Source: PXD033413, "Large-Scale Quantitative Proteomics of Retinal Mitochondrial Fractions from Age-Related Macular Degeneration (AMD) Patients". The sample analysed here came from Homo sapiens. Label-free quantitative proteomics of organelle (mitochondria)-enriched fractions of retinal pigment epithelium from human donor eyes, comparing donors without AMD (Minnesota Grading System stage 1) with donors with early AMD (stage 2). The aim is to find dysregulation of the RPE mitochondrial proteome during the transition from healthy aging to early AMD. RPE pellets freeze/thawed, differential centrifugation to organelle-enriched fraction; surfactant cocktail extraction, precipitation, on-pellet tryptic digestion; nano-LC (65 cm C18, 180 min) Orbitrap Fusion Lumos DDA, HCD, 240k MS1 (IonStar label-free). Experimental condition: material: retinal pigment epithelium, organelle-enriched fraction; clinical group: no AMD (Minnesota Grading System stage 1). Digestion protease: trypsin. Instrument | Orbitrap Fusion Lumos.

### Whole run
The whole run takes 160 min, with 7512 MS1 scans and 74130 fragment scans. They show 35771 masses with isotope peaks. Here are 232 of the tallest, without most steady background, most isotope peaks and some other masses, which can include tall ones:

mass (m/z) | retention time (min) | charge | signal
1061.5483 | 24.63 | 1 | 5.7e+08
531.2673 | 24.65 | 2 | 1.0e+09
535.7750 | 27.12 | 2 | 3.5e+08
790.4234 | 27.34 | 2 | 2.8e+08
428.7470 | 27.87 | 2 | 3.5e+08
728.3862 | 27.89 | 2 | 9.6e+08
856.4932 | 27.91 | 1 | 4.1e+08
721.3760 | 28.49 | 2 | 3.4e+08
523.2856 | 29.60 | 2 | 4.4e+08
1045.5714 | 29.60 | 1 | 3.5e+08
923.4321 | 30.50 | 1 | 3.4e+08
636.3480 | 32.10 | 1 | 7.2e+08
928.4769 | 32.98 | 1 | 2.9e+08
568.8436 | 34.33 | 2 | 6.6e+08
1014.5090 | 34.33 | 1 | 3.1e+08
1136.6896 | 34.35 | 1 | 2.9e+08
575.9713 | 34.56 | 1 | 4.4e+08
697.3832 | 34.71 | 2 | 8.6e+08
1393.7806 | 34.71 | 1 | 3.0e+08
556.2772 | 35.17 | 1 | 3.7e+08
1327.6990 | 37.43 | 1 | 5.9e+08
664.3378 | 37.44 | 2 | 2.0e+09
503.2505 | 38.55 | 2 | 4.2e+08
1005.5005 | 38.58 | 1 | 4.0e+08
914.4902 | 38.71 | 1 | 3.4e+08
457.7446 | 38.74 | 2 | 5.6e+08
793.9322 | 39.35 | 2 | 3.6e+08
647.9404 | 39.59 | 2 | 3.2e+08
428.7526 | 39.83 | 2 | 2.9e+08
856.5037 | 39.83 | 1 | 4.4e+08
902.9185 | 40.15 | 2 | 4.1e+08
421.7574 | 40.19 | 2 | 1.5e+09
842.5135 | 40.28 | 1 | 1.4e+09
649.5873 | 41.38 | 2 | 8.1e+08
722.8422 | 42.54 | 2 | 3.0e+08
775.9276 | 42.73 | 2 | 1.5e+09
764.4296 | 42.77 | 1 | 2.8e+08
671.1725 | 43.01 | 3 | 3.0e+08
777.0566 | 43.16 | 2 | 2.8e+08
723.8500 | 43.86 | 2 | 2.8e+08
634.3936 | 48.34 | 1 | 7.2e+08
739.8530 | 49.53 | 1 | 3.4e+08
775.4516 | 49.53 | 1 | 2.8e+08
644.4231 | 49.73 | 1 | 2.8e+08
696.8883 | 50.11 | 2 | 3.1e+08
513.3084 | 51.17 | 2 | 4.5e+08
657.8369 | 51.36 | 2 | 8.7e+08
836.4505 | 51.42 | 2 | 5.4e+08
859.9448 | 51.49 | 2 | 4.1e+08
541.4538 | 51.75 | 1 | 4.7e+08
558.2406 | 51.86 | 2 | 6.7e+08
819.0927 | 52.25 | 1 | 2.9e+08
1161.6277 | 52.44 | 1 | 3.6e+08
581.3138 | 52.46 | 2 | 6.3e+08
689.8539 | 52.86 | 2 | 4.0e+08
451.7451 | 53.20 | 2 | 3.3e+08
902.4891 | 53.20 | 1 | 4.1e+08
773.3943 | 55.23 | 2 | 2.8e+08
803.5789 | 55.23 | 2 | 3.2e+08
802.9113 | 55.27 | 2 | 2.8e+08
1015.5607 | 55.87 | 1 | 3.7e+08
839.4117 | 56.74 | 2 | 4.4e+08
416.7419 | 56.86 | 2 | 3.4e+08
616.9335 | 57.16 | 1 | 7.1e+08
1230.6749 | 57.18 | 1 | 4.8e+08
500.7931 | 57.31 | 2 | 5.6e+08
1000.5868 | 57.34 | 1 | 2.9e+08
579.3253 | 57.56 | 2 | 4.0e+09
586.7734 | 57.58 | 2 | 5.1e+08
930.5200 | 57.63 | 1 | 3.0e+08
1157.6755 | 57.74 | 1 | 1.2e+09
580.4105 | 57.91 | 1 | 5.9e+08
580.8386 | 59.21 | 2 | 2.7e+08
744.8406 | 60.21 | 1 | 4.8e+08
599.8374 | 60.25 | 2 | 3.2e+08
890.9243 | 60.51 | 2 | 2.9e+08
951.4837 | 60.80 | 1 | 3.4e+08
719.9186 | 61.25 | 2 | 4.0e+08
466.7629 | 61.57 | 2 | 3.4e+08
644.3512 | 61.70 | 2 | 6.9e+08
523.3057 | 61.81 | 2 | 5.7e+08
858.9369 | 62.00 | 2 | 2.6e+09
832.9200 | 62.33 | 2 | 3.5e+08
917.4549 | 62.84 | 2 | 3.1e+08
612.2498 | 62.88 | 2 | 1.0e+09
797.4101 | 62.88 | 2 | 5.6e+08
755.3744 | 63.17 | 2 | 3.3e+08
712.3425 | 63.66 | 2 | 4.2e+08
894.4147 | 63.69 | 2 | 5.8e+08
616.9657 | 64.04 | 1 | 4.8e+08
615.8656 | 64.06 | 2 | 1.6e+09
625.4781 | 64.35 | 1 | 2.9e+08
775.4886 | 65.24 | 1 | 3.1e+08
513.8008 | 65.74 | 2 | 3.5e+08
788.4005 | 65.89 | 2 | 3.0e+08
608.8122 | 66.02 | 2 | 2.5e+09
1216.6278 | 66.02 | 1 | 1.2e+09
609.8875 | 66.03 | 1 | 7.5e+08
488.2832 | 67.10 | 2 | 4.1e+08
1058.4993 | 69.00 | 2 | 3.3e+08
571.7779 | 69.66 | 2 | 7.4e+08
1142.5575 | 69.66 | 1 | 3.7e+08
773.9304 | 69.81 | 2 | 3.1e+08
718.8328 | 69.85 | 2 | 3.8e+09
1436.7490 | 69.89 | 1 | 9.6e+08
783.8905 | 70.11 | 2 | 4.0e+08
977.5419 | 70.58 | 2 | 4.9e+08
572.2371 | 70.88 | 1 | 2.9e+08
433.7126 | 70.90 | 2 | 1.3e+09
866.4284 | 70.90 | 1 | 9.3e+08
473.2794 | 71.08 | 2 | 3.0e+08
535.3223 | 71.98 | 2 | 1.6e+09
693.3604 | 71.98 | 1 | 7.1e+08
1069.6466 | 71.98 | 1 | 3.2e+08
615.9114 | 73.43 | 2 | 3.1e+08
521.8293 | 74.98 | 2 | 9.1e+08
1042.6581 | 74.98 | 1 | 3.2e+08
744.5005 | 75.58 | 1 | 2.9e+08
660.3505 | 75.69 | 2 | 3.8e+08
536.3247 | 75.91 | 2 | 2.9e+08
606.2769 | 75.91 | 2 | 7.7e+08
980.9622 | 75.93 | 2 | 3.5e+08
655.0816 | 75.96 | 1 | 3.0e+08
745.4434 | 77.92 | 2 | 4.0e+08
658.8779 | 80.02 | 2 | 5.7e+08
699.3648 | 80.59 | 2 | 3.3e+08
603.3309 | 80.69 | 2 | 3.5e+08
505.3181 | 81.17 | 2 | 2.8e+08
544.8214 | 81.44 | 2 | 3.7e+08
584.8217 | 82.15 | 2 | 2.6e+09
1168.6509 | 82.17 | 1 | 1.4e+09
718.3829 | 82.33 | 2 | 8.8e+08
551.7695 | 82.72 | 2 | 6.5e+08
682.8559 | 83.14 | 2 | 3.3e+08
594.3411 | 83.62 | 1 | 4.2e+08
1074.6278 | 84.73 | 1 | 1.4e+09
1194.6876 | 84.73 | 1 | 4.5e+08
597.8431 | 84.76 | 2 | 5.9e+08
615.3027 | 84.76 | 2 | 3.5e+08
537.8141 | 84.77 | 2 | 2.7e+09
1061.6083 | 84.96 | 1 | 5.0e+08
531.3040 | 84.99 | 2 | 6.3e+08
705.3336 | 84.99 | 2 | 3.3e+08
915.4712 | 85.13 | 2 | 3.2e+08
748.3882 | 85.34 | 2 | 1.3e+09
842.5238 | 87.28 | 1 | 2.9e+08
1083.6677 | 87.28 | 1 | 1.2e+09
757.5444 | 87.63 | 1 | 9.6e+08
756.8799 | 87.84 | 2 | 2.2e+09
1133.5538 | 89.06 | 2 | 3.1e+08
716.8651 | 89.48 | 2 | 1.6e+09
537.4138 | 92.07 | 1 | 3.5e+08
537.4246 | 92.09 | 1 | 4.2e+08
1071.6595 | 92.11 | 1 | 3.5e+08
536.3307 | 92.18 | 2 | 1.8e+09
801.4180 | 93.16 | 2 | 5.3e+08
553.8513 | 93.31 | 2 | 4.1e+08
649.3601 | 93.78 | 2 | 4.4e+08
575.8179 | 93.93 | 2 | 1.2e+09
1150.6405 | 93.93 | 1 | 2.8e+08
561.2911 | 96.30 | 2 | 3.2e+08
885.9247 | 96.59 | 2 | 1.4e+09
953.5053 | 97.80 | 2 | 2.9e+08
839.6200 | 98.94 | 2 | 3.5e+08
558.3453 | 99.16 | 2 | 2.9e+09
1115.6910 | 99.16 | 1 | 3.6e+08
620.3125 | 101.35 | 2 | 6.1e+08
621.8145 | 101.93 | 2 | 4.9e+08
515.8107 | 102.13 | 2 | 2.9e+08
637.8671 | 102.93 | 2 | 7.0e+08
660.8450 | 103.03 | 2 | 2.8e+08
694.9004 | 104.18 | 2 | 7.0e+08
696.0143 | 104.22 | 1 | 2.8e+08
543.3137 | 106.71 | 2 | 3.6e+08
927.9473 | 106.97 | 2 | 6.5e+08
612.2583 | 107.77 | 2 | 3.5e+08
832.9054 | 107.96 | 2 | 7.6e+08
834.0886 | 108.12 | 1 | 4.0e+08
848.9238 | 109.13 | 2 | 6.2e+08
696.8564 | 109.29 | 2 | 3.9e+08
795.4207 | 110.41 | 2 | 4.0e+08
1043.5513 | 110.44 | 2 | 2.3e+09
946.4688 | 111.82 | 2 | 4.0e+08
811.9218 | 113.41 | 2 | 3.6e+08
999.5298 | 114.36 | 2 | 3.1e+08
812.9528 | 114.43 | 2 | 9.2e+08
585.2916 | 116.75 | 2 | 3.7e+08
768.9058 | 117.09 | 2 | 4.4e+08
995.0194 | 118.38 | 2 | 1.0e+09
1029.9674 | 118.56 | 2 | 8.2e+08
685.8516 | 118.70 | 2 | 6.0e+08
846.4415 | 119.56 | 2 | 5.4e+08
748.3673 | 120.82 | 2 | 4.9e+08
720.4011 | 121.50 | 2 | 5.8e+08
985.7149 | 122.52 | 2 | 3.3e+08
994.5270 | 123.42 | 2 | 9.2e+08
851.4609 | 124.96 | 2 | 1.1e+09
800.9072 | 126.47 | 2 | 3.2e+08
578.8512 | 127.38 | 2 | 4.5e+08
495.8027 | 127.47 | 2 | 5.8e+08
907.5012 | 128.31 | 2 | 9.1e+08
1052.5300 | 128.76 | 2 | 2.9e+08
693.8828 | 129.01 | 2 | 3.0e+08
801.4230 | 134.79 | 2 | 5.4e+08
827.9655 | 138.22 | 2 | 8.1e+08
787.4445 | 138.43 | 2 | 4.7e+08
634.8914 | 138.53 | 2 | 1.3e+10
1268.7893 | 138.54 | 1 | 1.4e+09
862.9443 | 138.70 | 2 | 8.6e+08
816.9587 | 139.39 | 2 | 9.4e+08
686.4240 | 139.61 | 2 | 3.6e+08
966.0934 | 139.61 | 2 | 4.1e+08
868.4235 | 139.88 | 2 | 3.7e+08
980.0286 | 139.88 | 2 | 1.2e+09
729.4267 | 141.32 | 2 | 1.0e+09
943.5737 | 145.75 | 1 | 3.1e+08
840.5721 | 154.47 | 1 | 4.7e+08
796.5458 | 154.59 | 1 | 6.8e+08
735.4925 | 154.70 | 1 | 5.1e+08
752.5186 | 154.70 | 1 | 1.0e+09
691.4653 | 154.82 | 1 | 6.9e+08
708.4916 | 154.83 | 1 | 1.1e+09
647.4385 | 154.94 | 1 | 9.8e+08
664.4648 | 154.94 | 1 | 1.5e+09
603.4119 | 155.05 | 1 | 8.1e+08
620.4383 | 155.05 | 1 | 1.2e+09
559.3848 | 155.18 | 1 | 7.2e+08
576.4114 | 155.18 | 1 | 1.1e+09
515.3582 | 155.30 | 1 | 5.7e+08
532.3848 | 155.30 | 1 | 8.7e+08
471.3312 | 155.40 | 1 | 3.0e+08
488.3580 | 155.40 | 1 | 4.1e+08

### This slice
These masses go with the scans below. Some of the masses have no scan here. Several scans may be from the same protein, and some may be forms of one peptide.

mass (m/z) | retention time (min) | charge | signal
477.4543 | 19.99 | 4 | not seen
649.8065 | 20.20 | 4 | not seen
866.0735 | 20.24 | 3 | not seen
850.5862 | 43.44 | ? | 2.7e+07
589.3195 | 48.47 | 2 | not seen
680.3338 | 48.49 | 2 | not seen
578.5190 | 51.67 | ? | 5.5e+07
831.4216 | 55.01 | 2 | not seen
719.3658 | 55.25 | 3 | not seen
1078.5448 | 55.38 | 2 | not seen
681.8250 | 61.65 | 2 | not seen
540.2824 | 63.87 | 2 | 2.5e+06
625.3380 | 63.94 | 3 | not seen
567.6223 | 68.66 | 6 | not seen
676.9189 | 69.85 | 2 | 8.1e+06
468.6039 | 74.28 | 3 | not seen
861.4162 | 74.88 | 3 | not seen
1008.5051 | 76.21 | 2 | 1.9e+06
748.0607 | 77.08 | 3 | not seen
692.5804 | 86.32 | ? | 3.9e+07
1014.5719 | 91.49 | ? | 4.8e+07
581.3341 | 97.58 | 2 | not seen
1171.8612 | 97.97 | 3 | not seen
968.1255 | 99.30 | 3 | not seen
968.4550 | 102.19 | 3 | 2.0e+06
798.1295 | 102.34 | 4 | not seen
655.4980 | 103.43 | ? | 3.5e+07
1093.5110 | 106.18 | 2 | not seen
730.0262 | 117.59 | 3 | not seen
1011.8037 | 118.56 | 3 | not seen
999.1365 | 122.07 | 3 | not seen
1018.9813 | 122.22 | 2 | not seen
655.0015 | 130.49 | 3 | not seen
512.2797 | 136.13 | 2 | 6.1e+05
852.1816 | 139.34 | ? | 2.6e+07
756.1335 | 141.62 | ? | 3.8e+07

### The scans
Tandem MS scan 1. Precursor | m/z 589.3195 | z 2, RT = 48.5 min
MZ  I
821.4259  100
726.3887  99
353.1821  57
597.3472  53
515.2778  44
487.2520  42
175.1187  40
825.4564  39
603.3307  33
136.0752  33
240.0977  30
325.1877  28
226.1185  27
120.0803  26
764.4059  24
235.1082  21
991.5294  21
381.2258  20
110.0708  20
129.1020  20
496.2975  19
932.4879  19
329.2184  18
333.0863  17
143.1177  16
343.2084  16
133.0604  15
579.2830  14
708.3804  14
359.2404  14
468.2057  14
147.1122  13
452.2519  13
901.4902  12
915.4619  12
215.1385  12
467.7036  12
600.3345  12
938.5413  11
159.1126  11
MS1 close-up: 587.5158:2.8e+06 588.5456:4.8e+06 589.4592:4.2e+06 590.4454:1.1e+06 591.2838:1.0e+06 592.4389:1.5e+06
Match: [-17.0265]-QQLVETHLAR
Estimated probability: 0.99
Other candidates: n/a
Source protein: Amyloid beta precursor like protein 2 (APLP2, Q06481)
Labelled peaks: 110.0708 (imm(H)), 175.1187 (y1), 240.0977 (b2), 325.1877 (a3), 353.1821 (b3), 359.2404 (y3), 452.2519 (b4), 496.2975 (y4), 597.3472 (y5), 708.3804 (y6-H2O), 726.3887 (y6), 825.4564 (y7), 915.4619 (b8-NH3), 932.4879 (b8), 938.5413 (y8)

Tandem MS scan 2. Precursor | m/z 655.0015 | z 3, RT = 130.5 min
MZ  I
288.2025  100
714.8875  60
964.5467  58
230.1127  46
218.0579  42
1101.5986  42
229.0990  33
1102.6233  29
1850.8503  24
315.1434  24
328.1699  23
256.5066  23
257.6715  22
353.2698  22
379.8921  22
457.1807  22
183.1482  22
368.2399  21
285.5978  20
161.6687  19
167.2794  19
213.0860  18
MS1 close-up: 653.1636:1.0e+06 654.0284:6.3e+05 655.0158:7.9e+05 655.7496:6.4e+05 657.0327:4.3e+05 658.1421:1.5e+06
Match: GC[+57.0215]FAVPMVHSTFLIDLR
Estimated probability: 0.90
Other candidates: n/a
Source protein: Procollagen galactosyltransferase 1 (COLGALT1, Q8NBJ5)
Labelled peaks: 218.0579 (b2), 229.0990 (internal-PM), 288.2025 (y2), 328.1699 (internal-VPM), 714.8875 (y12²⁺), 964.5467 (y8), 1101.5986 (y9)

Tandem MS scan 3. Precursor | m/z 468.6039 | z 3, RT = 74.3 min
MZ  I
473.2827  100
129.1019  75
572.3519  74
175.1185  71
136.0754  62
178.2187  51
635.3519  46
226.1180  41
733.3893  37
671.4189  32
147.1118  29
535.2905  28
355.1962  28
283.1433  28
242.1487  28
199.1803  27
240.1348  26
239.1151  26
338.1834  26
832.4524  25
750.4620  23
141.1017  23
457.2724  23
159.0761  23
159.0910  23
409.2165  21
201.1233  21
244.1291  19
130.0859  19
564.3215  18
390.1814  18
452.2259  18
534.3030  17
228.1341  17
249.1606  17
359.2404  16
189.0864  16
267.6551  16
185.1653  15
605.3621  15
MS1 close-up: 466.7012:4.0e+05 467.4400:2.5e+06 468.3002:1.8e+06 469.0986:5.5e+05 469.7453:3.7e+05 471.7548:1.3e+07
Match: NKLTFEVVNLAR
Estimated probability: 0.99
Other candidates: n/a
Source protein: Inositol 1,4,5-trisphosphate-gated calcium channel ITPR1 (ITPR1, Q14643)
Labelled peaks: 175.1185 (y1), 226.1180 (b2-NH3), 359.2404 (y3), 457.2724 (b4), 473.2827 (y4), 572.3519 (y5), 671.4189 (y6), 733.3893 (b6), 832.4524 (b7)

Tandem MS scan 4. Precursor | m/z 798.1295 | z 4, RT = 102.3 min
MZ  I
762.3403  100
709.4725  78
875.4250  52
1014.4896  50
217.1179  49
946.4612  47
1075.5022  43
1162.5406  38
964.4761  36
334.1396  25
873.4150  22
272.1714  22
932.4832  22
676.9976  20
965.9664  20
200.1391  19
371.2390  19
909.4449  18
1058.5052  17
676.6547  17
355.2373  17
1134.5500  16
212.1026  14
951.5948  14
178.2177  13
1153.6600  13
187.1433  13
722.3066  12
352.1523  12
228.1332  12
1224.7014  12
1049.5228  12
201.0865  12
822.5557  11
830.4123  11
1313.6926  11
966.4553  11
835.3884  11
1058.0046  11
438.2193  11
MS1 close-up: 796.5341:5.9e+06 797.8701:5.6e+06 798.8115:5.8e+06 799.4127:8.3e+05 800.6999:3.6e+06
Match: RDDFLDLAESPNASDTEC[+57.0215]SDEIPLKVPR
Estimated probability: 0.99
Other candidates: n/a
Source protein: GRAM domain-containing protein 4 (GRAMD4, Q6IC98)
Labelled peaks: 201.0865 (internal-AE), 212.1026 (internal-PN), 272.1714 (y2), 355.2373 (y6²⁺), 371.2390 (y3), 438.2193 (b7²⁺), 676.6547 (y18³⁺), 709.4725 (y6), 762.3403 (b6), 822.5557 (y7), 873.4150 (y15²⁺), 875.4250 (b7), 946.4612 (b8), 951.5948 (y8), 965.9664 (y17²⁺), 1014.4896 (y18²⁺), 1058.0046 (y19²⁺), 1058.5052 (y19²⁺ isotope), 1075.5022 (b9), 1153.6600 (y10), 1162.5406 (b10), 1313.6926 (y11)

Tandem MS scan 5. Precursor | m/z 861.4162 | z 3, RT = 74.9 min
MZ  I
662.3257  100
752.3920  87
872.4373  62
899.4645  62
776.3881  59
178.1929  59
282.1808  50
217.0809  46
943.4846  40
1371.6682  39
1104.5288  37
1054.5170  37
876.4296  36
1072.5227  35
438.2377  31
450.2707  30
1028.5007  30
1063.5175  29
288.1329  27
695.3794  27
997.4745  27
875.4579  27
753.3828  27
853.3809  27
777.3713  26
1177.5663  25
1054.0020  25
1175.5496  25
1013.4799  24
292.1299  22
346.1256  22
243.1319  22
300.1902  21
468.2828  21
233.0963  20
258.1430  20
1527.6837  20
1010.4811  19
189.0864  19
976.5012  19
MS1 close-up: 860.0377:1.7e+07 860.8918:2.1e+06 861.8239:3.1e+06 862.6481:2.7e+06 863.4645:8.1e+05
Match: GTQISHSTLETTFDSTVTTEVNGR isolated at M+1
Estimated probability: 0.85
Other candidates: n/a
Source protein: Neuron navigator 3 (NAV3, Q8IVL0)
Labelled peaks: 438.2377 (y8²⁺), 776.3881 (y7), 875.4579 (y8), 876.4296 (y16-H2O²⁺), 976.5012 (y9), 1054.5170 (b10), 1063.5175 (y10), 1175.5496 (b22²⁺)

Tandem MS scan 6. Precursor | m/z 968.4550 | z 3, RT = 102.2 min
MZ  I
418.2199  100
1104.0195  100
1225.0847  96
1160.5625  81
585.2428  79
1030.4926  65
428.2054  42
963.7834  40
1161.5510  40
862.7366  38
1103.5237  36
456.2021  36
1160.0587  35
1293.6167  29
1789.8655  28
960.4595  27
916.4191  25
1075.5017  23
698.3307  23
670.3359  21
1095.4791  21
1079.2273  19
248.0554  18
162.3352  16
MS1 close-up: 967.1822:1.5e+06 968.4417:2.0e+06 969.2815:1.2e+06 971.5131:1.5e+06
Match: GNFHEIFNLTENERPLAVC[+57.0215]EN[+0.9840]GWR
Estimated probability: 0.60
Other candidates: n/a
Source protein: GRAM domain-containing protein 4 (GRAMD4, Q6IC98), if the peptide is right
Labelled peaks: 418.2199 (y3), 428.2054 (a4), 456.2021 (b4), 585.2428 (b5), 670.3359 (a6), 698.3307 (b6), 916.4191 (y15²⁺), 1103.5237 (y18²⁺), 1160.0587 (y19²⁺), 1160.5625 (y19²⁺ isotope)

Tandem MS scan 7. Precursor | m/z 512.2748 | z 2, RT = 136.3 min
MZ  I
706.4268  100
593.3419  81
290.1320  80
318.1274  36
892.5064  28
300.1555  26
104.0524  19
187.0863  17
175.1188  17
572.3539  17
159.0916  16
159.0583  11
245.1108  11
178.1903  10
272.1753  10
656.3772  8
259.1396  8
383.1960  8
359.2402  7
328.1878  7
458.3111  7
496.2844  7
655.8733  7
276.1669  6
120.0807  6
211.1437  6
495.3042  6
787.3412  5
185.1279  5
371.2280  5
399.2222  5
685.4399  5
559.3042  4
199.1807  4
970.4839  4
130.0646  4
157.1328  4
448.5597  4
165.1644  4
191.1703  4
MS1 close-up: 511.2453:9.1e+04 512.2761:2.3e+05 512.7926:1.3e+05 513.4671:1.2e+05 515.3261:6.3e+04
Match: MWIGFLTR
Estimated probability: 0.99
Other candidates: n/a
Source protein: Acid ceramidase (ASAH1, Q13510)
Labelled peaks: 104.0524 (imm(M)), 120.0807 (imm(F)), 159.0916 (imm(W)), 175.1188 (y1), 259.1396 (y2-NH3), 276.1669 (y2), 290.1320 (a2), 318.1274 (b2), 593.3419 (y5), 706.4268 (y6), 892.5064 (y7)

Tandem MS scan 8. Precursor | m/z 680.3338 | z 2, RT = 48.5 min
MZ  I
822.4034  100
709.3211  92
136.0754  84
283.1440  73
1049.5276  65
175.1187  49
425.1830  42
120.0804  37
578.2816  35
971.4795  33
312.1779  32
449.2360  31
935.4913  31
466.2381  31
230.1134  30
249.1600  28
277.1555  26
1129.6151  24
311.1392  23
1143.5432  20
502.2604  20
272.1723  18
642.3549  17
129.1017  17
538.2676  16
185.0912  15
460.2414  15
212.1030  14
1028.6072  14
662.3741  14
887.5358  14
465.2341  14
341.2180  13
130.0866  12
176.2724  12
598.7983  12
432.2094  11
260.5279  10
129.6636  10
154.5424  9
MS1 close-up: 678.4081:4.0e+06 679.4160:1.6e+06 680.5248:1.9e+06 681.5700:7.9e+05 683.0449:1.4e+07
Match: YFNLLMEHHR
Estimated probability: 0.99
Other candidates: n/a
Source protein: Neuron navigator 3 (NAV3, Q8IVL0)
Labelled peaks: 120.0804 (imm(F)), 136.0754 (imm(Y)), 175.1187 (y1), 283.1440 (a2), 311.1392 (b2), 312.1779 (y2), 341.2180 (internal-NLL), 425.1830 (b3), 432.2094 (y3-NH3), 449.2360 (y3), 538.2676 (b4), 578.2816 (y4), 598.7983 (y9²⁺), 709.3211 (y5), 822.4034 (y6), 935.4913 (y7), 1049.5276 (y8)

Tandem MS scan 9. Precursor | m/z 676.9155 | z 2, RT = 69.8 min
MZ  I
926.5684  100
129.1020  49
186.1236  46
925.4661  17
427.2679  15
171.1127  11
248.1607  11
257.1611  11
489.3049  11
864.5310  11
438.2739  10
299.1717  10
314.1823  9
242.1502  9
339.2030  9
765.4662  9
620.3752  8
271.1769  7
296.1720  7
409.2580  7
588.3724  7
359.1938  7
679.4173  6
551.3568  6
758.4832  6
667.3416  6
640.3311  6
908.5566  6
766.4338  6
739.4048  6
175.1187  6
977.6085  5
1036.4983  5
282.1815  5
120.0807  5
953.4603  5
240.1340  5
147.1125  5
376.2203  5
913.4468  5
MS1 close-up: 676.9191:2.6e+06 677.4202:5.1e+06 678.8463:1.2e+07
Match: IGAGKPAAVVLQTK
Estimated probability: 0.99
Other candidates: n/a
Source protein: Neutral alpha-glucosidase AB (GANAB, Q14697)
Labelled peaks: 129.1020 (y1-H2O), 147.1125 (y1), 171.1127 (b2), 186.1236 (internal-GK), 240.1340 (internal-PAA), 242.1502 (b3), 248.1607 (y2), 257.1611 (internal-AGK), 271.1769 (a4), 299.1717 (b4), 314.1823 (internal-GAGK), 339.2030 (internal-PAAV), 359.1938 (y3-NH3), 376.2203 (y3), 409.2580 (b5-H2O), 427.2679 (b5), 438.2739 (internal-PAAVV), 489.3049 (y4), 551.3568 (internal-PAAVVL), 588.3724 (y5), 620.3752 (y13²⁺), 758.4832 (y7), 765.4662 (b9), 864.5310 (b10), 908.5566 (y9-H2O), 926.5684 (y9), 977.6085 (b11)

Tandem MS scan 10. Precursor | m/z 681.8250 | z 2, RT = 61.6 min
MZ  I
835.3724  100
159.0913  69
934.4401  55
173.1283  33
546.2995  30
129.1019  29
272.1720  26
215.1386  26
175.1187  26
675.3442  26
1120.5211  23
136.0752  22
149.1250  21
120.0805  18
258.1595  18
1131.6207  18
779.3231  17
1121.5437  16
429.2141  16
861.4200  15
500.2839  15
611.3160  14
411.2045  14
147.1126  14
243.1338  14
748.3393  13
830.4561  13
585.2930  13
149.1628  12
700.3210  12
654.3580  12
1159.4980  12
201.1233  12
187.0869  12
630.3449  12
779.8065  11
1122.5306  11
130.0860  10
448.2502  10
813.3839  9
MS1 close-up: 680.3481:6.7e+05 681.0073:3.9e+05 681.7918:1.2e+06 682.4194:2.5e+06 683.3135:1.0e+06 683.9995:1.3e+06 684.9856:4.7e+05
Match: ELWVC[+57.0215]EGGGVTR
Estimated probability: 0.99
Other candidates: n/a
Source protein: ATP-binding cassette sub-family F member 3 (ABCF3, Q9NUQ8)
Labelled peaks: 159.0913 (imm(W)), 173.1283 (internal-VT-CO), 175.1187 (y1), 201.1233 (internal-VT), 215.1386 (a2), 243.1338 (b2), 258.1595 (y2-H2O), 411.2045 (b3-H2O), 429.2141 (b3), 546.2995 (y6), 675.3442 (y7), 835.3724 (y8), 934.4401 (y9), 1120.5211 (y10)

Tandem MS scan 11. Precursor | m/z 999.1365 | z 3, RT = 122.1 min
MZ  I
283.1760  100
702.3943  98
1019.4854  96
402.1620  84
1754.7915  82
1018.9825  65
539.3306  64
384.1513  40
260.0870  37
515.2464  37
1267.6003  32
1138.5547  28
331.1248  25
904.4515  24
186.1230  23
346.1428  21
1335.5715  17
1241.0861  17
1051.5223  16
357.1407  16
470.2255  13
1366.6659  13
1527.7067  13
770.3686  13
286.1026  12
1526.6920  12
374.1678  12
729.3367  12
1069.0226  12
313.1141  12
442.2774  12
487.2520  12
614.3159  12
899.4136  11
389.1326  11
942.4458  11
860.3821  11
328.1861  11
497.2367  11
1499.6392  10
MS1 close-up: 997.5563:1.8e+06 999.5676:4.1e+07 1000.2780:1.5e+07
Match: SGDAAIVDMVPGKPMC[+57.0215]VESFSDYPPLGR
Estimated probability: 0.99
Other candidates: n/a
Source protein: Elongation factor 1-alpha 1 (EEF1A1, P68104) (or a close relative)
Labelled peaks: 186.1230 (internal-GK), 260.0870 (b3), 283.1760 (internal-PGK), 313.1141 (b4-H2O), 328.1861 (internal-IVD), 331.1248 (b4), 346.1428 (internal-VDM), 374.1678 (a5), 384.1513 (b5-H2O), 389.1326 (internal-PMC[+57.0215]), 402.1620 (b5), 442.2774 (y4), 487.2520 (a6), 497.2367 (b6-H2O), 515.2464 (b6), 539.3306 (y5), 614.3159 (b7), 702.3943 (y6), 729.3367 (b8), 860.3821 (b9), 904.4515 (y8), 1018.9825 (y18²⁺), 1019.4854 (y18²⁺ isotope), 1051.5223 (y9), 1138.5547 (y10), 1241.0861 (y22²⁺), 1267.6003 (y11), 1366.6659 (y12), 1526.6920 (y13), 1527.7067 (y13 isotope), 1754.7915 (y15)

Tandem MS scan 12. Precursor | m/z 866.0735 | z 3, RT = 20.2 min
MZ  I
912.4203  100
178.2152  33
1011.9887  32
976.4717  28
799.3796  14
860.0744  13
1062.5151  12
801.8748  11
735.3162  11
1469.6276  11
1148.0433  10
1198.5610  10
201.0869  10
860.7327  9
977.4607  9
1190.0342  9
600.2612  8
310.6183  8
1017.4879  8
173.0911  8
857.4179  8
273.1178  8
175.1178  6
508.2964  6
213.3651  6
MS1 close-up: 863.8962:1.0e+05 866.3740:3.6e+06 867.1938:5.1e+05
Match: AETGNTAKPTRPPSESSSSTSSSSSR
Estimated probability: 0.90
Other candidates: n/a
Source protein: Neuron navigator 3 (NAV3, Q8IVL0)
Labelled peaks: 173.0911 (a2), 175.1178 (y1), 201.0869 (b2), 273.1178 (internal-TGN), 735.3162 (y15²⁺), 799.3796 (y24³⁺), 860.0744 (precursor-H2O³⁺), 912.4203 (y18²⁺), 976.4717 (y19²⁺), 1011.9887 (y20²⁺), 1062.5151 (y21²⁺), 1148.0433 (y23²⁺), 1190.0342 (y24-NH3²⁺), 1198.5610 (y24²⁺), 1469.6276 (y15)

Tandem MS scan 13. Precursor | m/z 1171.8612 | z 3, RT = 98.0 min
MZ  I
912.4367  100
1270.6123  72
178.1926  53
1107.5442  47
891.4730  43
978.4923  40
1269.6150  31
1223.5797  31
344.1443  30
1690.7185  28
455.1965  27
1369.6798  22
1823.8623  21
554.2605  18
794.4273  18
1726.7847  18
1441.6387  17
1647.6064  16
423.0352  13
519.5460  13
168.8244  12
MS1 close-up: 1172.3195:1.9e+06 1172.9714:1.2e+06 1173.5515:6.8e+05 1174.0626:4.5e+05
Match: IDDIYGDQHLVC[+57.0215]TC[+57.0215]PPMEVYESPFSEQKR
Estimated probability: 0.90
Other candidates: n/a
Source protein: Glycine dehydrogenase (decarboxylating), mitochondrial (GLDC, P23378)
Labelled peaks: 344.1443 (b3), 455.1965 (internal-PPME), 794.4273 (y6), 891.4730 (y7), 912.4367 (y15²⁺), 978.4923 (y8), 1107.5442 (y9), 1269.6150 (b11), 1270.6123 (y10), 1369.6798 (y11), 1690.7185 (b14), 1726.7847 (y14), 1823.8623 (y15)

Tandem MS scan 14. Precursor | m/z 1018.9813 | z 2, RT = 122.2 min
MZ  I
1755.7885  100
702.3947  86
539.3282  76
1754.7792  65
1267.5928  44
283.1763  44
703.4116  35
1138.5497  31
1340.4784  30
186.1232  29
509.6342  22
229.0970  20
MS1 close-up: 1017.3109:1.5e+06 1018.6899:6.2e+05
Compared with scan 11, this peptide measures about 958.44 Da lighter. The peaks in common include that scan's y5, y6, y10, y11 and y15.
Match: PGKPMC[+57.0215]VESFSDYPPLGR
Estimated probability: 0.90
Other candidates: n/a
Source protein: Elongation factor 1-alpha 1 (EEF1A1, P68104) (or a close relative)
Labelled peaks: 186.1232 (internal-GK), 283.1763 (b3), 539.3282 (y5), 702.3947 (y6), 1138.5497 (y10), 1267.5928 (y11), 1754.7792 (y15), 1755.7885 (y15 isotope)

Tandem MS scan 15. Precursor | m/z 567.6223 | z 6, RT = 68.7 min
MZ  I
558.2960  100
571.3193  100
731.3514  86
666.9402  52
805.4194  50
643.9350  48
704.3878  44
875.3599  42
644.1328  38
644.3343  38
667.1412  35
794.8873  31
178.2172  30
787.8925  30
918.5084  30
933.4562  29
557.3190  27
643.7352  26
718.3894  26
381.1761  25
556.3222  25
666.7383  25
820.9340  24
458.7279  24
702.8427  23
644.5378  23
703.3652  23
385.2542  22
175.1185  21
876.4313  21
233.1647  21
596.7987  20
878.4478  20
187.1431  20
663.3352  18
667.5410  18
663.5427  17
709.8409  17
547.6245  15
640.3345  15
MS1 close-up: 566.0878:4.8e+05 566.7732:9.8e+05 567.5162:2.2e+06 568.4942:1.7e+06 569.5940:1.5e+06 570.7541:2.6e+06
Match: ADFREPNAEVPRPIPHIGPDYIPTEEERR
Estimated probability: 0.60
Other candidates: n/a
Source protein: OCIA domain-containing protein 1 (OCIAD1, Q9NX40), if the peptide is right
Labelled peaks: 175.1185 (y1), 458.7279 (y7²⁺), 596.7987 (y9²⁺), 702.8427 (y11²⁺), 731.3514 (y12²⁺), 787.8925 (y13²⁺)

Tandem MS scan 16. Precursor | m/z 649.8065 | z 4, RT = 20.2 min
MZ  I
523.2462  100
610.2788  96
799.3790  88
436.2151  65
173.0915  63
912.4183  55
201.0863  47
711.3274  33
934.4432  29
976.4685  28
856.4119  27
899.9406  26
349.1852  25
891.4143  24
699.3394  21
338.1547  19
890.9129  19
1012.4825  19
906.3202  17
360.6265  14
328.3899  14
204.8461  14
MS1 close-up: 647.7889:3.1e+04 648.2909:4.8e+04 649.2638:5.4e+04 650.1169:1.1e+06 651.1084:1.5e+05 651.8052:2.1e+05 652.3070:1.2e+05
Same neutral mass as scan 12, in a different charge state and at about the same time. Shared peaks include that scan's b2, y18²⁺, y19²⁺ and y24³⁺.
Match: AETGNTAKPTRPPSESSSSTSSSSSR
Estimated probability: 0.90
Other candidates: n/a
Source protein: Neuron navigator 3 (NAV3, Q8IVL0)
Labelled peaks: 173.0915 (a2), 201.0863 (b2), 349.1852 (y3), 436.2151 (y4), 523.2462 (y5), 610.2788 (y6), 711.3274 (y7), 799.3790 (y24³⁺), 856.4119 (b17²⁺), 891.4143 (b18-NH3²⁺), 899.9406 (b18²⁺), 912.4183 (y18²⁺), 934.4432 (b19-H2O²⁺), 976.4685 (y19²⁺)

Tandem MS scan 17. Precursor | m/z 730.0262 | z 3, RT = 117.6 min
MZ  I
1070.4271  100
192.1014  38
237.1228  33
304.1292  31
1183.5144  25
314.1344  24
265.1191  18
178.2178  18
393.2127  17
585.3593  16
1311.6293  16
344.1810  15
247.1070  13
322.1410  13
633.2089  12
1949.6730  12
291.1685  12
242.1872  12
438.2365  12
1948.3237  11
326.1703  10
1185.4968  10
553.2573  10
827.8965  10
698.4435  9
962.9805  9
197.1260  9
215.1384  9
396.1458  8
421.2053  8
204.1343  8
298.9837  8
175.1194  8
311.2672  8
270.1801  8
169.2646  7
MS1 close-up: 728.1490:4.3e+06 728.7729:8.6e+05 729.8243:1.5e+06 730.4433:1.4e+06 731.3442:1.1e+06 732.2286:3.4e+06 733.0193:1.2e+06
Match: YTGVLTELKLPC[+57.0215]EMDFSGK
Estimated probability: 0.99
Other candidates: n/a
Source protein: Glycine dehydrogenase (decarboxylating), mitochondrial (GLDC, P23378)
Labelled peaks: 204.1343 (y2), 215.1384 (internal-LT), 237.1228 (a2), 242.1872 (internal-LK), 247.1070 (b2-H2O), 265.1191 (b2), 270.1801 (internal-GVL), 291.1685 (y3), 304.1292 (b3-H2O), 322.1410 (b3), 326.1703 (internal-LTE-H2O), 344.1810 (internal-LTE), 393.2127 (a4), 421.2053 (b4), 438.2365 (y4), 553.2573 (y5), 827.8965 (y14²⁺), 1070.4271 (y9), 1183.5144 (y10), 1311.6293 (y11)

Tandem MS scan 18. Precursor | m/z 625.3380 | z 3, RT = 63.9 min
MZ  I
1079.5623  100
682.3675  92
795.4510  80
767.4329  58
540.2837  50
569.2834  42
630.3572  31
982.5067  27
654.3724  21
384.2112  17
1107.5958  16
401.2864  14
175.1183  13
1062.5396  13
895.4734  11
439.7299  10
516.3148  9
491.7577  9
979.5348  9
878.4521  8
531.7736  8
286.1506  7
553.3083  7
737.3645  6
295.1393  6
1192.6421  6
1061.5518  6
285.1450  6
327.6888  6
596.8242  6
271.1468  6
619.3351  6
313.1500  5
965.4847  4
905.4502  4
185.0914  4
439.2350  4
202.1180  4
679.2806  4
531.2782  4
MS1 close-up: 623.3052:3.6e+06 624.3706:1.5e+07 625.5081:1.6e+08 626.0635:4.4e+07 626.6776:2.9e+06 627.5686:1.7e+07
Match: REPWLLPSQHNDIIR
Estimated probability: 0.99
Other candidates: n/a
Source protein: Neutral alpha-glucosidase AB (GANAB, Q14697)
Labelled peaks: 175.1183 (y1), 185.0914 (internal-PS), 285.1450 (b4²⁺), 286.1506 (b2), 295.1393 (internal-PSQ-H2O), 313.1500 (internal-PSQ), 384.2112 (y6²⁺), 401.2864 (y3), 439.2350 (y7-H2O²⁺), 439.7299 (y7-NH3²⁺), 491.7577 (y8²⁺), 516.3148 (y4), 531.2782 (y9-H2O²⁺), 531.7736 (y9-NH3²⁺), 540.2837 (y9²⁺), 569.2834 (b4), 596.8242 (y10²⁺), 619.3351 (precursor-H2O³⁺), 630.3572 (y5), 654.3724 (a5), 679.2806 (internal-PSQHND), 682.3675 (b5), 737.3645 (b12²⁺), 795.4510 (b6), 878.4521 (y7-NH3), 895.4734 (y7), 965.4847 (y8-NH3), 979.5348 (b8), 982.5067 (y8), 1061.5518 (y9-H2O), 1062.5396 (y9-NH3), 1079.5623 (y9), 1107.5958 (b9), 1192.6421 (y10)

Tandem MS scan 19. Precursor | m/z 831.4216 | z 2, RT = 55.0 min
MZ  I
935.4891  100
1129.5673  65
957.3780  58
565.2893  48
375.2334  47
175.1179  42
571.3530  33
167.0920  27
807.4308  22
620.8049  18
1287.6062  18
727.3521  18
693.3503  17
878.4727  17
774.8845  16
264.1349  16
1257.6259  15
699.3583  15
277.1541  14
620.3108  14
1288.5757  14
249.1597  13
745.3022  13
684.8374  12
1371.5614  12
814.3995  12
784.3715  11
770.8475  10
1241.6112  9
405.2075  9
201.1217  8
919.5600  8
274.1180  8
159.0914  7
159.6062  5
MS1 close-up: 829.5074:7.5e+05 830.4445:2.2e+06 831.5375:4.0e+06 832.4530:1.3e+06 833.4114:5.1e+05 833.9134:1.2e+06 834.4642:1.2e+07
Match: LYQQH[+57.0215]GAGLFDVTR
Estimated probability: 0.90
Other candidates: n/a
Source protein: Tripeptidyl-peptidase 1 (TPP1, O14773)
Labelled peaks: 175.1179 (y1), 201.1217 (internal-VT), 249.1597 (a2), 277.1541 (b2), 375.2334 (y3), 405.2075 (b3), 565.2893 (y10²⁺), 620.8049 (y11-NH3²⁺), 684.8374 (b12-H2O²⁺), 693.3503 (y12²⁺), 699.3583 (a5), 727.3521 (b5), 774.8845 (y13²⁺), 784.3715 (b6), 807.4308 (y7), 878.4727 (y8), 935.4891 (y9), 1129.5673 (y10), 1257.6259 (y11), 1287.6062 (b11)

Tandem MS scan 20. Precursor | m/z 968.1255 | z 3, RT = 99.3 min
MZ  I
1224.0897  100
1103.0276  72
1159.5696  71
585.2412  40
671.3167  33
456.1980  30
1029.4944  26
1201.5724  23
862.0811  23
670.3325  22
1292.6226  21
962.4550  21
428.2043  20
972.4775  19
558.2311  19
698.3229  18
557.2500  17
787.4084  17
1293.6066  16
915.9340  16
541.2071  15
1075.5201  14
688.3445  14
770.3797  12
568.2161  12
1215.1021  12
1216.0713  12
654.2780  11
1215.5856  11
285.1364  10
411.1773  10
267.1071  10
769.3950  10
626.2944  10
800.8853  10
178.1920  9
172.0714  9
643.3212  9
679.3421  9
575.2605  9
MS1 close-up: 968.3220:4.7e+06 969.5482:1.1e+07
Match: GNFHEIFNLTENERPLAVC[+57.0215]ENGWR
Estimated probability: 0.99
Other candidates: n/a
Source protein: GRAM domain-containing protein 4 (GRAMD4, Q6IC98)
Labelled peaks: 172.0714 (b2), 267.1071 (internal-HE), 285.1364 (internal-FH), 428.2043 (a4), 456.1980 (b4), 557.2500 (a5), 568.2161 (b5-NH3), 585.2412 (b5), 670.3325 (y11-H2O²⁺), 679.3421 (y11²⁺), 698.3229 (b6), 800.8853 (y13²⁺), 862.0811 (y21³⁺), 915.9340 (y15²⁺), 962.4550 (precursor-NH3³⁺), 972.4775 (y16²⁺), 1029.4944 (y17²⁺), 1103.0276 (y18²⁺), 1159.5696 (y19²⁺), 1201.5724 (y10), 1215.5856 (y20-NH3²⁺), 1224.0897 (y20²⁺), 1292.6226 (y21²⁺)

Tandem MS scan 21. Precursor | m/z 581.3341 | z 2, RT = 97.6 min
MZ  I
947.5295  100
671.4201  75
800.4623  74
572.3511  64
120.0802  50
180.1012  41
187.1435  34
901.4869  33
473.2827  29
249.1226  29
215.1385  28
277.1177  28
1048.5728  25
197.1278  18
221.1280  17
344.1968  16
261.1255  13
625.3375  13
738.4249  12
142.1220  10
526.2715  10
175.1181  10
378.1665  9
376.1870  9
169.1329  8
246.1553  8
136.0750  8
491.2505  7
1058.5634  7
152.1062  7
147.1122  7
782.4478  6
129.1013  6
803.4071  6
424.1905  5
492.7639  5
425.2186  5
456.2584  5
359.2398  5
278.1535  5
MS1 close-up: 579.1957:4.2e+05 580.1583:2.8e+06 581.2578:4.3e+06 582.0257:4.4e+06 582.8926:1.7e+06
Compared with scan 3, this peptide measures about 242.14 Da lighter. Recurring here: that scan's y1, y3, y4, y5 and y6. Moved by the same mass: that scan's b4 to 215.1385 (b2 here), b6 to 491.2505 (b4 here).
Match: LTFEVVNLAR
Estimated probability: 0.99
Other candidates: n/a
Source protein: Inositol 1,4,5-trisphosphate-gated calcium channel ITPR1 (ITPR1, Q14643)
Labelled peaks: 120.0802 (imm(F)), 175.1181 (y1), 187.1435 (a2), 197.1278 (b2-H2O), 215.1385 (b2), 221.1280 (internal-TF-CO), 246.1553 (y2), 249.1226 (internal-TF), 277.1177 (internal-FE), 344.1968 (b3-H2O), 359.2398 (y3), 376.1870 (internal-FEV), 378.1665 (internal-TFE), 456.2584 (y4-NH3), 473.2827 (y4), 491.2505 (b4), 572.3511 (y5), 671.4201 (y6), 782.4478 (y7-H2O), 800.4623 (y7), 947.5295 (y8), 1048.5728 (y9)
Likely interfering peptide: LM[+15.9949]YIVTFMK (2+, m/z 581.30): 147.1122 (y1), 261.1255 (b2), 278.1535 (y2), 424.1905 (b3), 425.2186 (y3), 526.2715 (y4), 625.3375 (y5), 738.4249 (y6), 901.4869 (y7)

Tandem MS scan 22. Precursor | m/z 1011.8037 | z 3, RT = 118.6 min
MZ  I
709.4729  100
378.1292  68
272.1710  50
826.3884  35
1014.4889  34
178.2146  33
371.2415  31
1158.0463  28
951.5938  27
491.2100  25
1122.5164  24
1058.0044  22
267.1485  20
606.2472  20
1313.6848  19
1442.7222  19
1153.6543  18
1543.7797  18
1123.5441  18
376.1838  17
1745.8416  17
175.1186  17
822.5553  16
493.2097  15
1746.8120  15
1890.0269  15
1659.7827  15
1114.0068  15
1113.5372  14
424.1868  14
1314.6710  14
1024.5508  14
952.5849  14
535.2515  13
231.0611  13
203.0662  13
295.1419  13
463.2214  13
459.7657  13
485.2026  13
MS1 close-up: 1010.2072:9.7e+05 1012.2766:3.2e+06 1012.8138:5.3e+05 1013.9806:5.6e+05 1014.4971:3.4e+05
Relative to scan 4, this peptide measures about 156.10 Da lighter. Recurring here: scan 4's y3, y6, y7, y8, y10, y11, y18²⁺ and y19²⁺. Shifted by that mass: that scan's b6 to 606.2472 (b5 here).
Match: DDFLDLAESPNASDTEC[+57.0215]SDEIPLKVPR
Estimated probability: 0.99
Other candidates: n/a
Source protein: GRAM domain-containing protein 4 (GRAMD4, Q6IC98)
Labelled peaks: 175.1186 (y1), 203.0662 (a2), 231.0611 (b2), 272.1710 (y2), 371.2415 (y3), 376.1838 (internal-DFL), 378.1292 (b3), 463.2214 (a4), 491.2100 (b4), 606.2472 (b5), 709.4729 (y6), 822.5553 (y7), 951.5938 (y8), 1014.4889 (y18²⁺), 1058.0044 (y19²⁺), 1114.0068 (y20-NH3²⁺), 1122.5164 (y20²⁺), 1153.6543 (y10), 1158.0463 (y21²⁺), 1313.6848 (y11), 1442.7222 (y12), 1543.7797 (y13), 1745.8416 (y15)

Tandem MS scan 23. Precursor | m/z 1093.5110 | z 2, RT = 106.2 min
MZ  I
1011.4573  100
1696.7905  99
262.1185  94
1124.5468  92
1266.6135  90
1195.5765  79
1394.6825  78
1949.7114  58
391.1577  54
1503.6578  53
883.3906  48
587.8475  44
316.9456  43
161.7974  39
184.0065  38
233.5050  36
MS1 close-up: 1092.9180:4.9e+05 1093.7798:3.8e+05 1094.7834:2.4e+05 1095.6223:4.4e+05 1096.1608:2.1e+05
Match: FNEVSSQQAAIQAYEDMVR
Estimated probability: 0.99
Other candidates: n/a
Source protein: Ferroptosis suppressor protein 1 (AIFM2, Q9BRQ8)
Labelled peaks: 262.1185 (b2), 391.1577 (b3), 883.3906 (y7), 1011.4573 (y8), 1124.5468 (y9), 1195.5765 (y10), 1266.6135 (y11), 1394.6825 (y12), 1696.7905 (y15)

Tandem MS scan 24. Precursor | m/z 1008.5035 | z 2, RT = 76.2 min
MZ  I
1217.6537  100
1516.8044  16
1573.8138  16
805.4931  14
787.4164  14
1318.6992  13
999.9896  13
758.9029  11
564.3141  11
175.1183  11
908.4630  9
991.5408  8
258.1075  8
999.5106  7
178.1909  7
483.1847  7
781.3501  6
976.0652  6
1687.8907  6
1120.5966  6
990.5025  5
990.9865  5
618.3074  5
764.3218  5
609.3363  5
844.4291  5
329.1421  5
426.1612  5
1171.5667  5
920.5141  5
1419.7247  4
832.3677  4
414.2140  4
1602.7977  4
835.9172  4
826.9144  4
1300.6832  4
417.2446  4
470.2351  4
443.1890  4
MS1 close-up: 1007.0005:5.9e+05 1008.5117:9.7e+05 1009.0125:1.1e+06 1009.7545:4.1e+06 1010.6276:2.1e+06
Match: AEGANGPTTPEADKIFLER
Estimated probability: 0.99
Other candidates: n/a
Source protein: Glutamate dehydrogenase 1, mitochondrial (GLUD1, P00367) (or a close relative)
Labelled peaks: 175.1183 (y1), 258.1075 (b3), 329.1421 (b4), 417.2446 (y3), 426.1612 (b5-NH3), 443.1890 (b5), 483.1847 (b6-NH3), 564.3141 (y4), 609.3363 (y10²⁺), 758.9029 (y13²⁺), 781.3501 (b9-H2O), 787.4164 (y14²⁺), 805.4931 (y6), 835.9172 (y15-NH3²⁺), 844.4291 (y15²⁺), 908.4630 (y17²⁺), 920.5141 (y7), 991.5408 (y8), 999.5106 (precursor-H2O²⁺), 999.9896 (precursor-NH3²⁺), 1120.5966 (y9), 1217.6537 (y10), 1300.6832 (y11-H2O), 1318.6992 (y11), 1419.7247 (y12), 1516.8044 (y13), 1573.8138 (y14), 1687.8907 (y15)

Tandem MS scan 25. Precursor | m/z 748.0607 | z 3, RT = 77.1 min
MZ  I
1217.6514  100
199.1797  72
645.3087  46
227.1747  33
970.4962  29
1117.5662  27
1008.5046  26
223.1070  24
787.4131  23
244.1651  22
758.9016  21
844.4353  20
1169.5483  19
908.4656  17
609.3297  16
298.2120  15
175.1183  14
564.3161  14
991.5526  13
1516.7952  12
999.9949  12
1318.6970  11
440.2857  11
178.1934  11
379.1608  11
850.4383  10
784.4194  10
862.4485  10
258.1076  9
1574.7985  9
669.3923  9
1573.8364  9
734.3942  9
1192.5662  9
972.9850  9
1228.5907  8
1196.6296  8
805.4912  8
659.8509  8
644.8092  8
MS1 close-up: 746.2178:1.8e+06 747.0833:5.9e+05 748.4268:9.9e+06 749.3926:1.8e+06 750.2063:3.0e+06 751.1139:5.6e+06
Against scan 24, this peptide measures about 226.17 Da heavier. The peaks in common include scan 24's y10, y10²⁺, y11, y13, y13²⁺, y14²⁺, y15²⁺ and y17²⁺.
Match: IIAEGANGPTTPEADKIFLER
Estimated probability: 0.99
Other candidates: n/a
Source protein: Glutamate dehydrogenase 1, mitochondrial (GLUD1, P00367) (or a close relative)
Labelled peaks: 175.1183 (y1), 199.1797 (a2), 227.1747 (b2), 258.1076 (internal-AEG), 298.2120 (b3), 564.3161 (y4), 609.3297 (y10²⁺), 659.8509 (y11²⁺), 758.9016 (y13²⁺), 787.4131 (y14²⁺), 805.4912 (y6), 844.4353 (y15²⁺), 908.4656 (y17²⁺), 972.9850 (y18²⁺), 991.5526 (y8), 999.9949 (y19-NH3²⁺), 1008.5046 (y19²⁺), 1217.6514 (y10), 1318.6970 (y11), 1516.7952 (y13)

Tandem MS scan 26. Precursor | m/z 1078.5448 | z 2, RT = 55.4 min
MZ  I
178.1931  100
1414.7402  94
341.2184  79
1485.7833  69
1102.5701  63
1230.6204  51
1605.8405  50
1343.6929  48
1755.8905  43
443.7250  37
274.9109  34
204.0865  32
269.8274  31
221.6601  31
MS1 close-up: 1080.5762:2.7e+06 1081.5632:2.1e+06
Match: AQNSAAQAAIQGALNGPDHPPK
Estimated probability: 0.90
Other candidates: n/a
Source protein: Neuron navigator 3 (NAV3, Q8IVL0)
Labelled peaks: 341.2184 (y3), 1102.5701 (y11), 1230.6204 (y12), 1343.6929 (y13), 1414.7402 (y14), 1485.7833 (y15), 1755.8905 (y18)

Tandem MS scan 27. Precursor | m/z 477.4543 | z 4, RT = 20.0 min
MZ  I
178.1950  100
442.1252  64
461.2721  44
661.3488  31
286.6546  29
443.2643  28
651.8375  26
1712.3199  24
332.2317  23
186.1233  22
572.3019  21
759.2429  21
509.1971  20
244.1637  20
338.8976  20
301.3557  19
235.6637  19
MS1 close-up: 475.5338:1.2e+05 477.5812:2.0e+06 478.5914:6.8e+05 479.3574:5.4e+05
Match: unknown

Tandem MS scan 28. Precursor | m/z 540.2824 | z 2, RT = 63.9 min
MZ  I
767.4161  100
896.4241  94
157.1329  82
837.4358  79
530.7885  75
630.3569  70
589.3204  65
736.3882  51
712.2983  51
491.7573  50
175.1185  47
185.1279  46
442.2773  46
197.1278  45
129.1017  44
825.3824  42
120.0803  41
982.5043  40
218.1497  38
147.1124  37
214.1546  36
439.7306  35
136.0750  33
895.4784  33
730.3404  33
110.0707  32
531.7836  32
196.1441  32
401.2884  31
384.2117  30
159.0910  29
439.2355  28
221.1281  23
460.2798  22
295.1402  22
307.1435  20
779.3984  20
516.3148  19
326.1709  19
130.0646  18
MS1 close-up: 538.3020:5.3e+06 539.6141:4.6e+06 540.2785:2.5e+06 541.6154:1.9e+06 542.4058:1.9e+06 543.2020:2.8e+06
Against scan 18, this peptide measures about 794.44 Da lighter. Shared peaks include that scan's y1, y3, y4, y5, y6²⁺, y7, y8 and y8²⁺.
Match: PSQHNDIIR
Estimated probability: 0.99
Other candidates: n/a
Source protein: Neutral alpha-glucosidase AB (GANAB, Q14697)
Labelled peaks: 110.0707 (imm(H)), 175.1185 (y1), 295.1402 (b3-H2O), 384.2117 (y6²⁺), 401.2884 (y3), 439.2355 (y7-H2O²⁺), 439.7306 (y7-NH3²⁺), 491.7573 (y8²⁺), 516.3148 (y4), 630.3569 (y5), 767.4161 (y6), 895.4784 (y7), 982.5043 (y8)

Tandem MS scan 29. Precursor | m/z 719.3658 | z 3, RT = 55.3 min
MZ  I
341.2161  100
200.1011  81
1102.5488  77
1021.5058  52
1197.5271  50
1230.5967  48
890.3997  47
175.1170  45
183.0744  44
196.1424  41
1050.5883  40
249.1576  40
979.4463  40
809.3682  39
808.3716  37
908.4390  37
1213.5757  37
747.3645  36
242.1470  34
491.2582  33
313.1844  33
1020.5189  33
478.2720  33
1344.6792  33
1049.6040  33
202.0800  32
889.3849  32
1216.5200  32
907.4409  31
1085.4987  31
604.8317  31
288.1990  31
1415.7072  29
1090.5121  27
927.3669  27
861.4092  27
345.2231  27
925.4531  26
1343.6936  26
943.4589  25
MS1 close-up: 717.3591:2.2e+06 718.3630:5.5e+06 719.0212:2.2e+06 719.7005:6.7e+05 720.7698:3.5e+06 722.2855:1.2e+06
The same neutral mass as scan 26, at another charge and at about the same time. Shared peaks include that scan's y3, y11, y12 and y13.
Match: AQNSAAQAAIQGALNGPDHPPK
Estimated probability: 0.90
Other candidates: n/a
Source protein: Neuron navigator 3 (NAV3, Q8IVL0)
Labelled peaks: 183.0744 (b2-NH3), 200.1011 (b2), 242.1470 (internal-GAL), 313.1844 (internal-AIQ), 341.2161 (y3), 478.2720 (y4), 747.3645 (y7), 861.4092 (y8), 908.4390 (b19²⁺), 1102.5488 (y11), 1213.5757 (y12-NH3), 1230.5967 (y12), 1343.6936 (y13)

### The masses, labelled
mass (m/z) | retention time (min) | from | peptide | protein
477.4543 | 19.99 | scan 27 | unlabelled | -
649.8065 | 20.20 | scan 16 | AETGNTAKPTRPPSESSSSTSSSSSR | NAV3
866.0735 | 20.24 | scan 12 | AETGNTAKPTRPPSESSSSTSSSSSR | NAV3
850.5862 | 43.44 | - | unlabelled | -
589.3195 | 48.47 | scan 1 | [-17.0265]-QQLVETHLAR | APLP2
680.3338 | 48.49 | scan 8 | YFNLLMEHHR | NAV3
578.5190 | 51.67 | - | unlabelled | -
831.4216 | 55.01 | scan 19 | LYQQH[+57.0215]GAGLFDVTR | TPP1
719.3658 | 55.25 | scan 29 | AQNSAAQAAIQGALNGPDHPPK | NAV3
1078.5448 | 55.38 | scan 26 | AQNSAAQAAIQGALNGPDHPPK | NAV3
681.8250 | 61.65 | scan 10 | ELWVC[+57.0215]EGGGVTR | ABCF3
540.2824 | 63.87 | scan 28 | PSQHNDIIR | GANAB
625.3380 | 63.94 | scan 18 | REPWLLPSQHNDIIR | GANAB
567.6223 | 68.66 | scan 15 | ADFREPNAEVPRPIPHIGPDYIPTEEERR (uncertain) | OCIAD1, if the peptide is right
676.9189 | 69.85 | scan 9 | IGAGKPAAVVLQTK | GANAB
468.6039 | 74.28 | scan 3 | NKLTFEVVNLAR | ITPR1
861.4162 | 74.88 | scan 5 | GTQISHSTLETTFDSTVTTEVNGR isolated at M+1 | NAV3
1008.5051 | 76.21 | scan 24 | AEGANGPTTPEADKIFLER | GLUD1 (or a close relative)
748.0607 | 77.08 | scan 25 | IIAEGANGPTTPEADKIFLER | GLUD1 (or a close relative)
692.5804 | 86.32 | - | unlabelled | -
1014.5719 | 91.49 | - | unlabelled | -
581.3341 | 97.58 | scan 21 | LTFEVVNLAR | ITPR1
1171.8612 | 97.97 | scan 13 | IDDIYGDQHLVC[+57.0215]TC[+57.0215]PPMEVYESPFSEQKR | GLDC
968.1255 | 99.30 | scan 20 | GNFHEIFNLTENERPLAVC[+57.0215]ENGWR | GRAMD4
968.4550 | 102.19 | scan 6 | GNFHEIFNLTENERPLAVC[+57.0215]EN[+0.9840]GWR (uncertain) | GRAMD4, if the peptide is right
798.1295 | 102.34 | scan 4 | RDDFLDLAESPNASDTEC[+57.0215]SDEIPLKVPR | GRAMD4
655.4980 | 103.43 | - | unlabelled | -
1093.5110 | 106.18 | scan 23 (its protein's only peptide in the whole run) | FNEVSSQQAAIQAYEDMVR | AIFM2 (rests on one peptide)
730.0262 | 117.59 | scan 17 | YTGVLTELKLPC[+57.0215]EMDFSGK | GLDC
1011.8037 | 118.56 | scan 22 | DDFLDLAESPNASDTEC[+57.0215]SDEIPLKVPR | GRAMD4
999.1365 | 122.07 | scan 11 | SGDAAIVDMVPGKPMC[+57.0215]VESFSDYPPLGR | EEF1A1 (or a close relative)
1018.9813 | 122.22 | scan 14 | PGKPMC[+57.0215]VESFSDYPPLGR | EEF1A1 (or a close relative)
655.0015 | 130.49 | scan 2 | GC[+57.0215]FAVPMVHSTFLIDLR | COLGALT1
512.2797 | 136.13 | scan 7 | MWIGFLTR | ASAH1
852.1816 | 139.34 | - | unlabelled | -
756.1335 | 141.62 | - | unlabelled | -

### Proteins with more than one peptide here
- Scans 3 and 21: 2 peptides of Inositol 1,4,5-trisphosphate-gated calcium channel ITPR1 (ITPR1, Q14643). These scans cover residues 861-872 of its 2758 residues.
- Scans 4, 20 and 22: 3 peptides of GRAM domain-containing protein 4 (GRAMD4, Q6IC98). These scans cover residues 15-42 and 445-468 of its 578 residues. Scan 6 may belong here too.
- Scans 5, 8, 12, 16, 26 and 29: 4 peptides of Neuron navigator 3 (NAV3, Q8IVL0). These scans cover residues 705-728, 1639-1660, 1854-1879 and 2042-2051 of its 2385 residues.
- Scans 9, 18 and 28: 3 peptides of Neutral alpha-glucosidase AB (GANAB, Q14697). These scans cover residues 684-698 and 895-908 of its 944 residues.
- Scans 11 and 14: 2 peptides of Elongation factor 1-alpha 1 (EEF1A1, P68104). These scans cover residues 396-423 of its 462 residues. Each could also come from a close relative.
- Scans 13 and 17: 2 peptides of Glycine dehydrogenase (decarboxylating), mitochondrial (GLDC, P23378). These scans cover residues 239-257 and 989-1017 of its 1020 residues.
- Scans 24 and 25: 2 peptides of Glutamate dehydrogenase 1, mitochondrial (GLUD1, P00367). These scans cover residues 400-420 of its 558 residues. Each could also come from a close relative.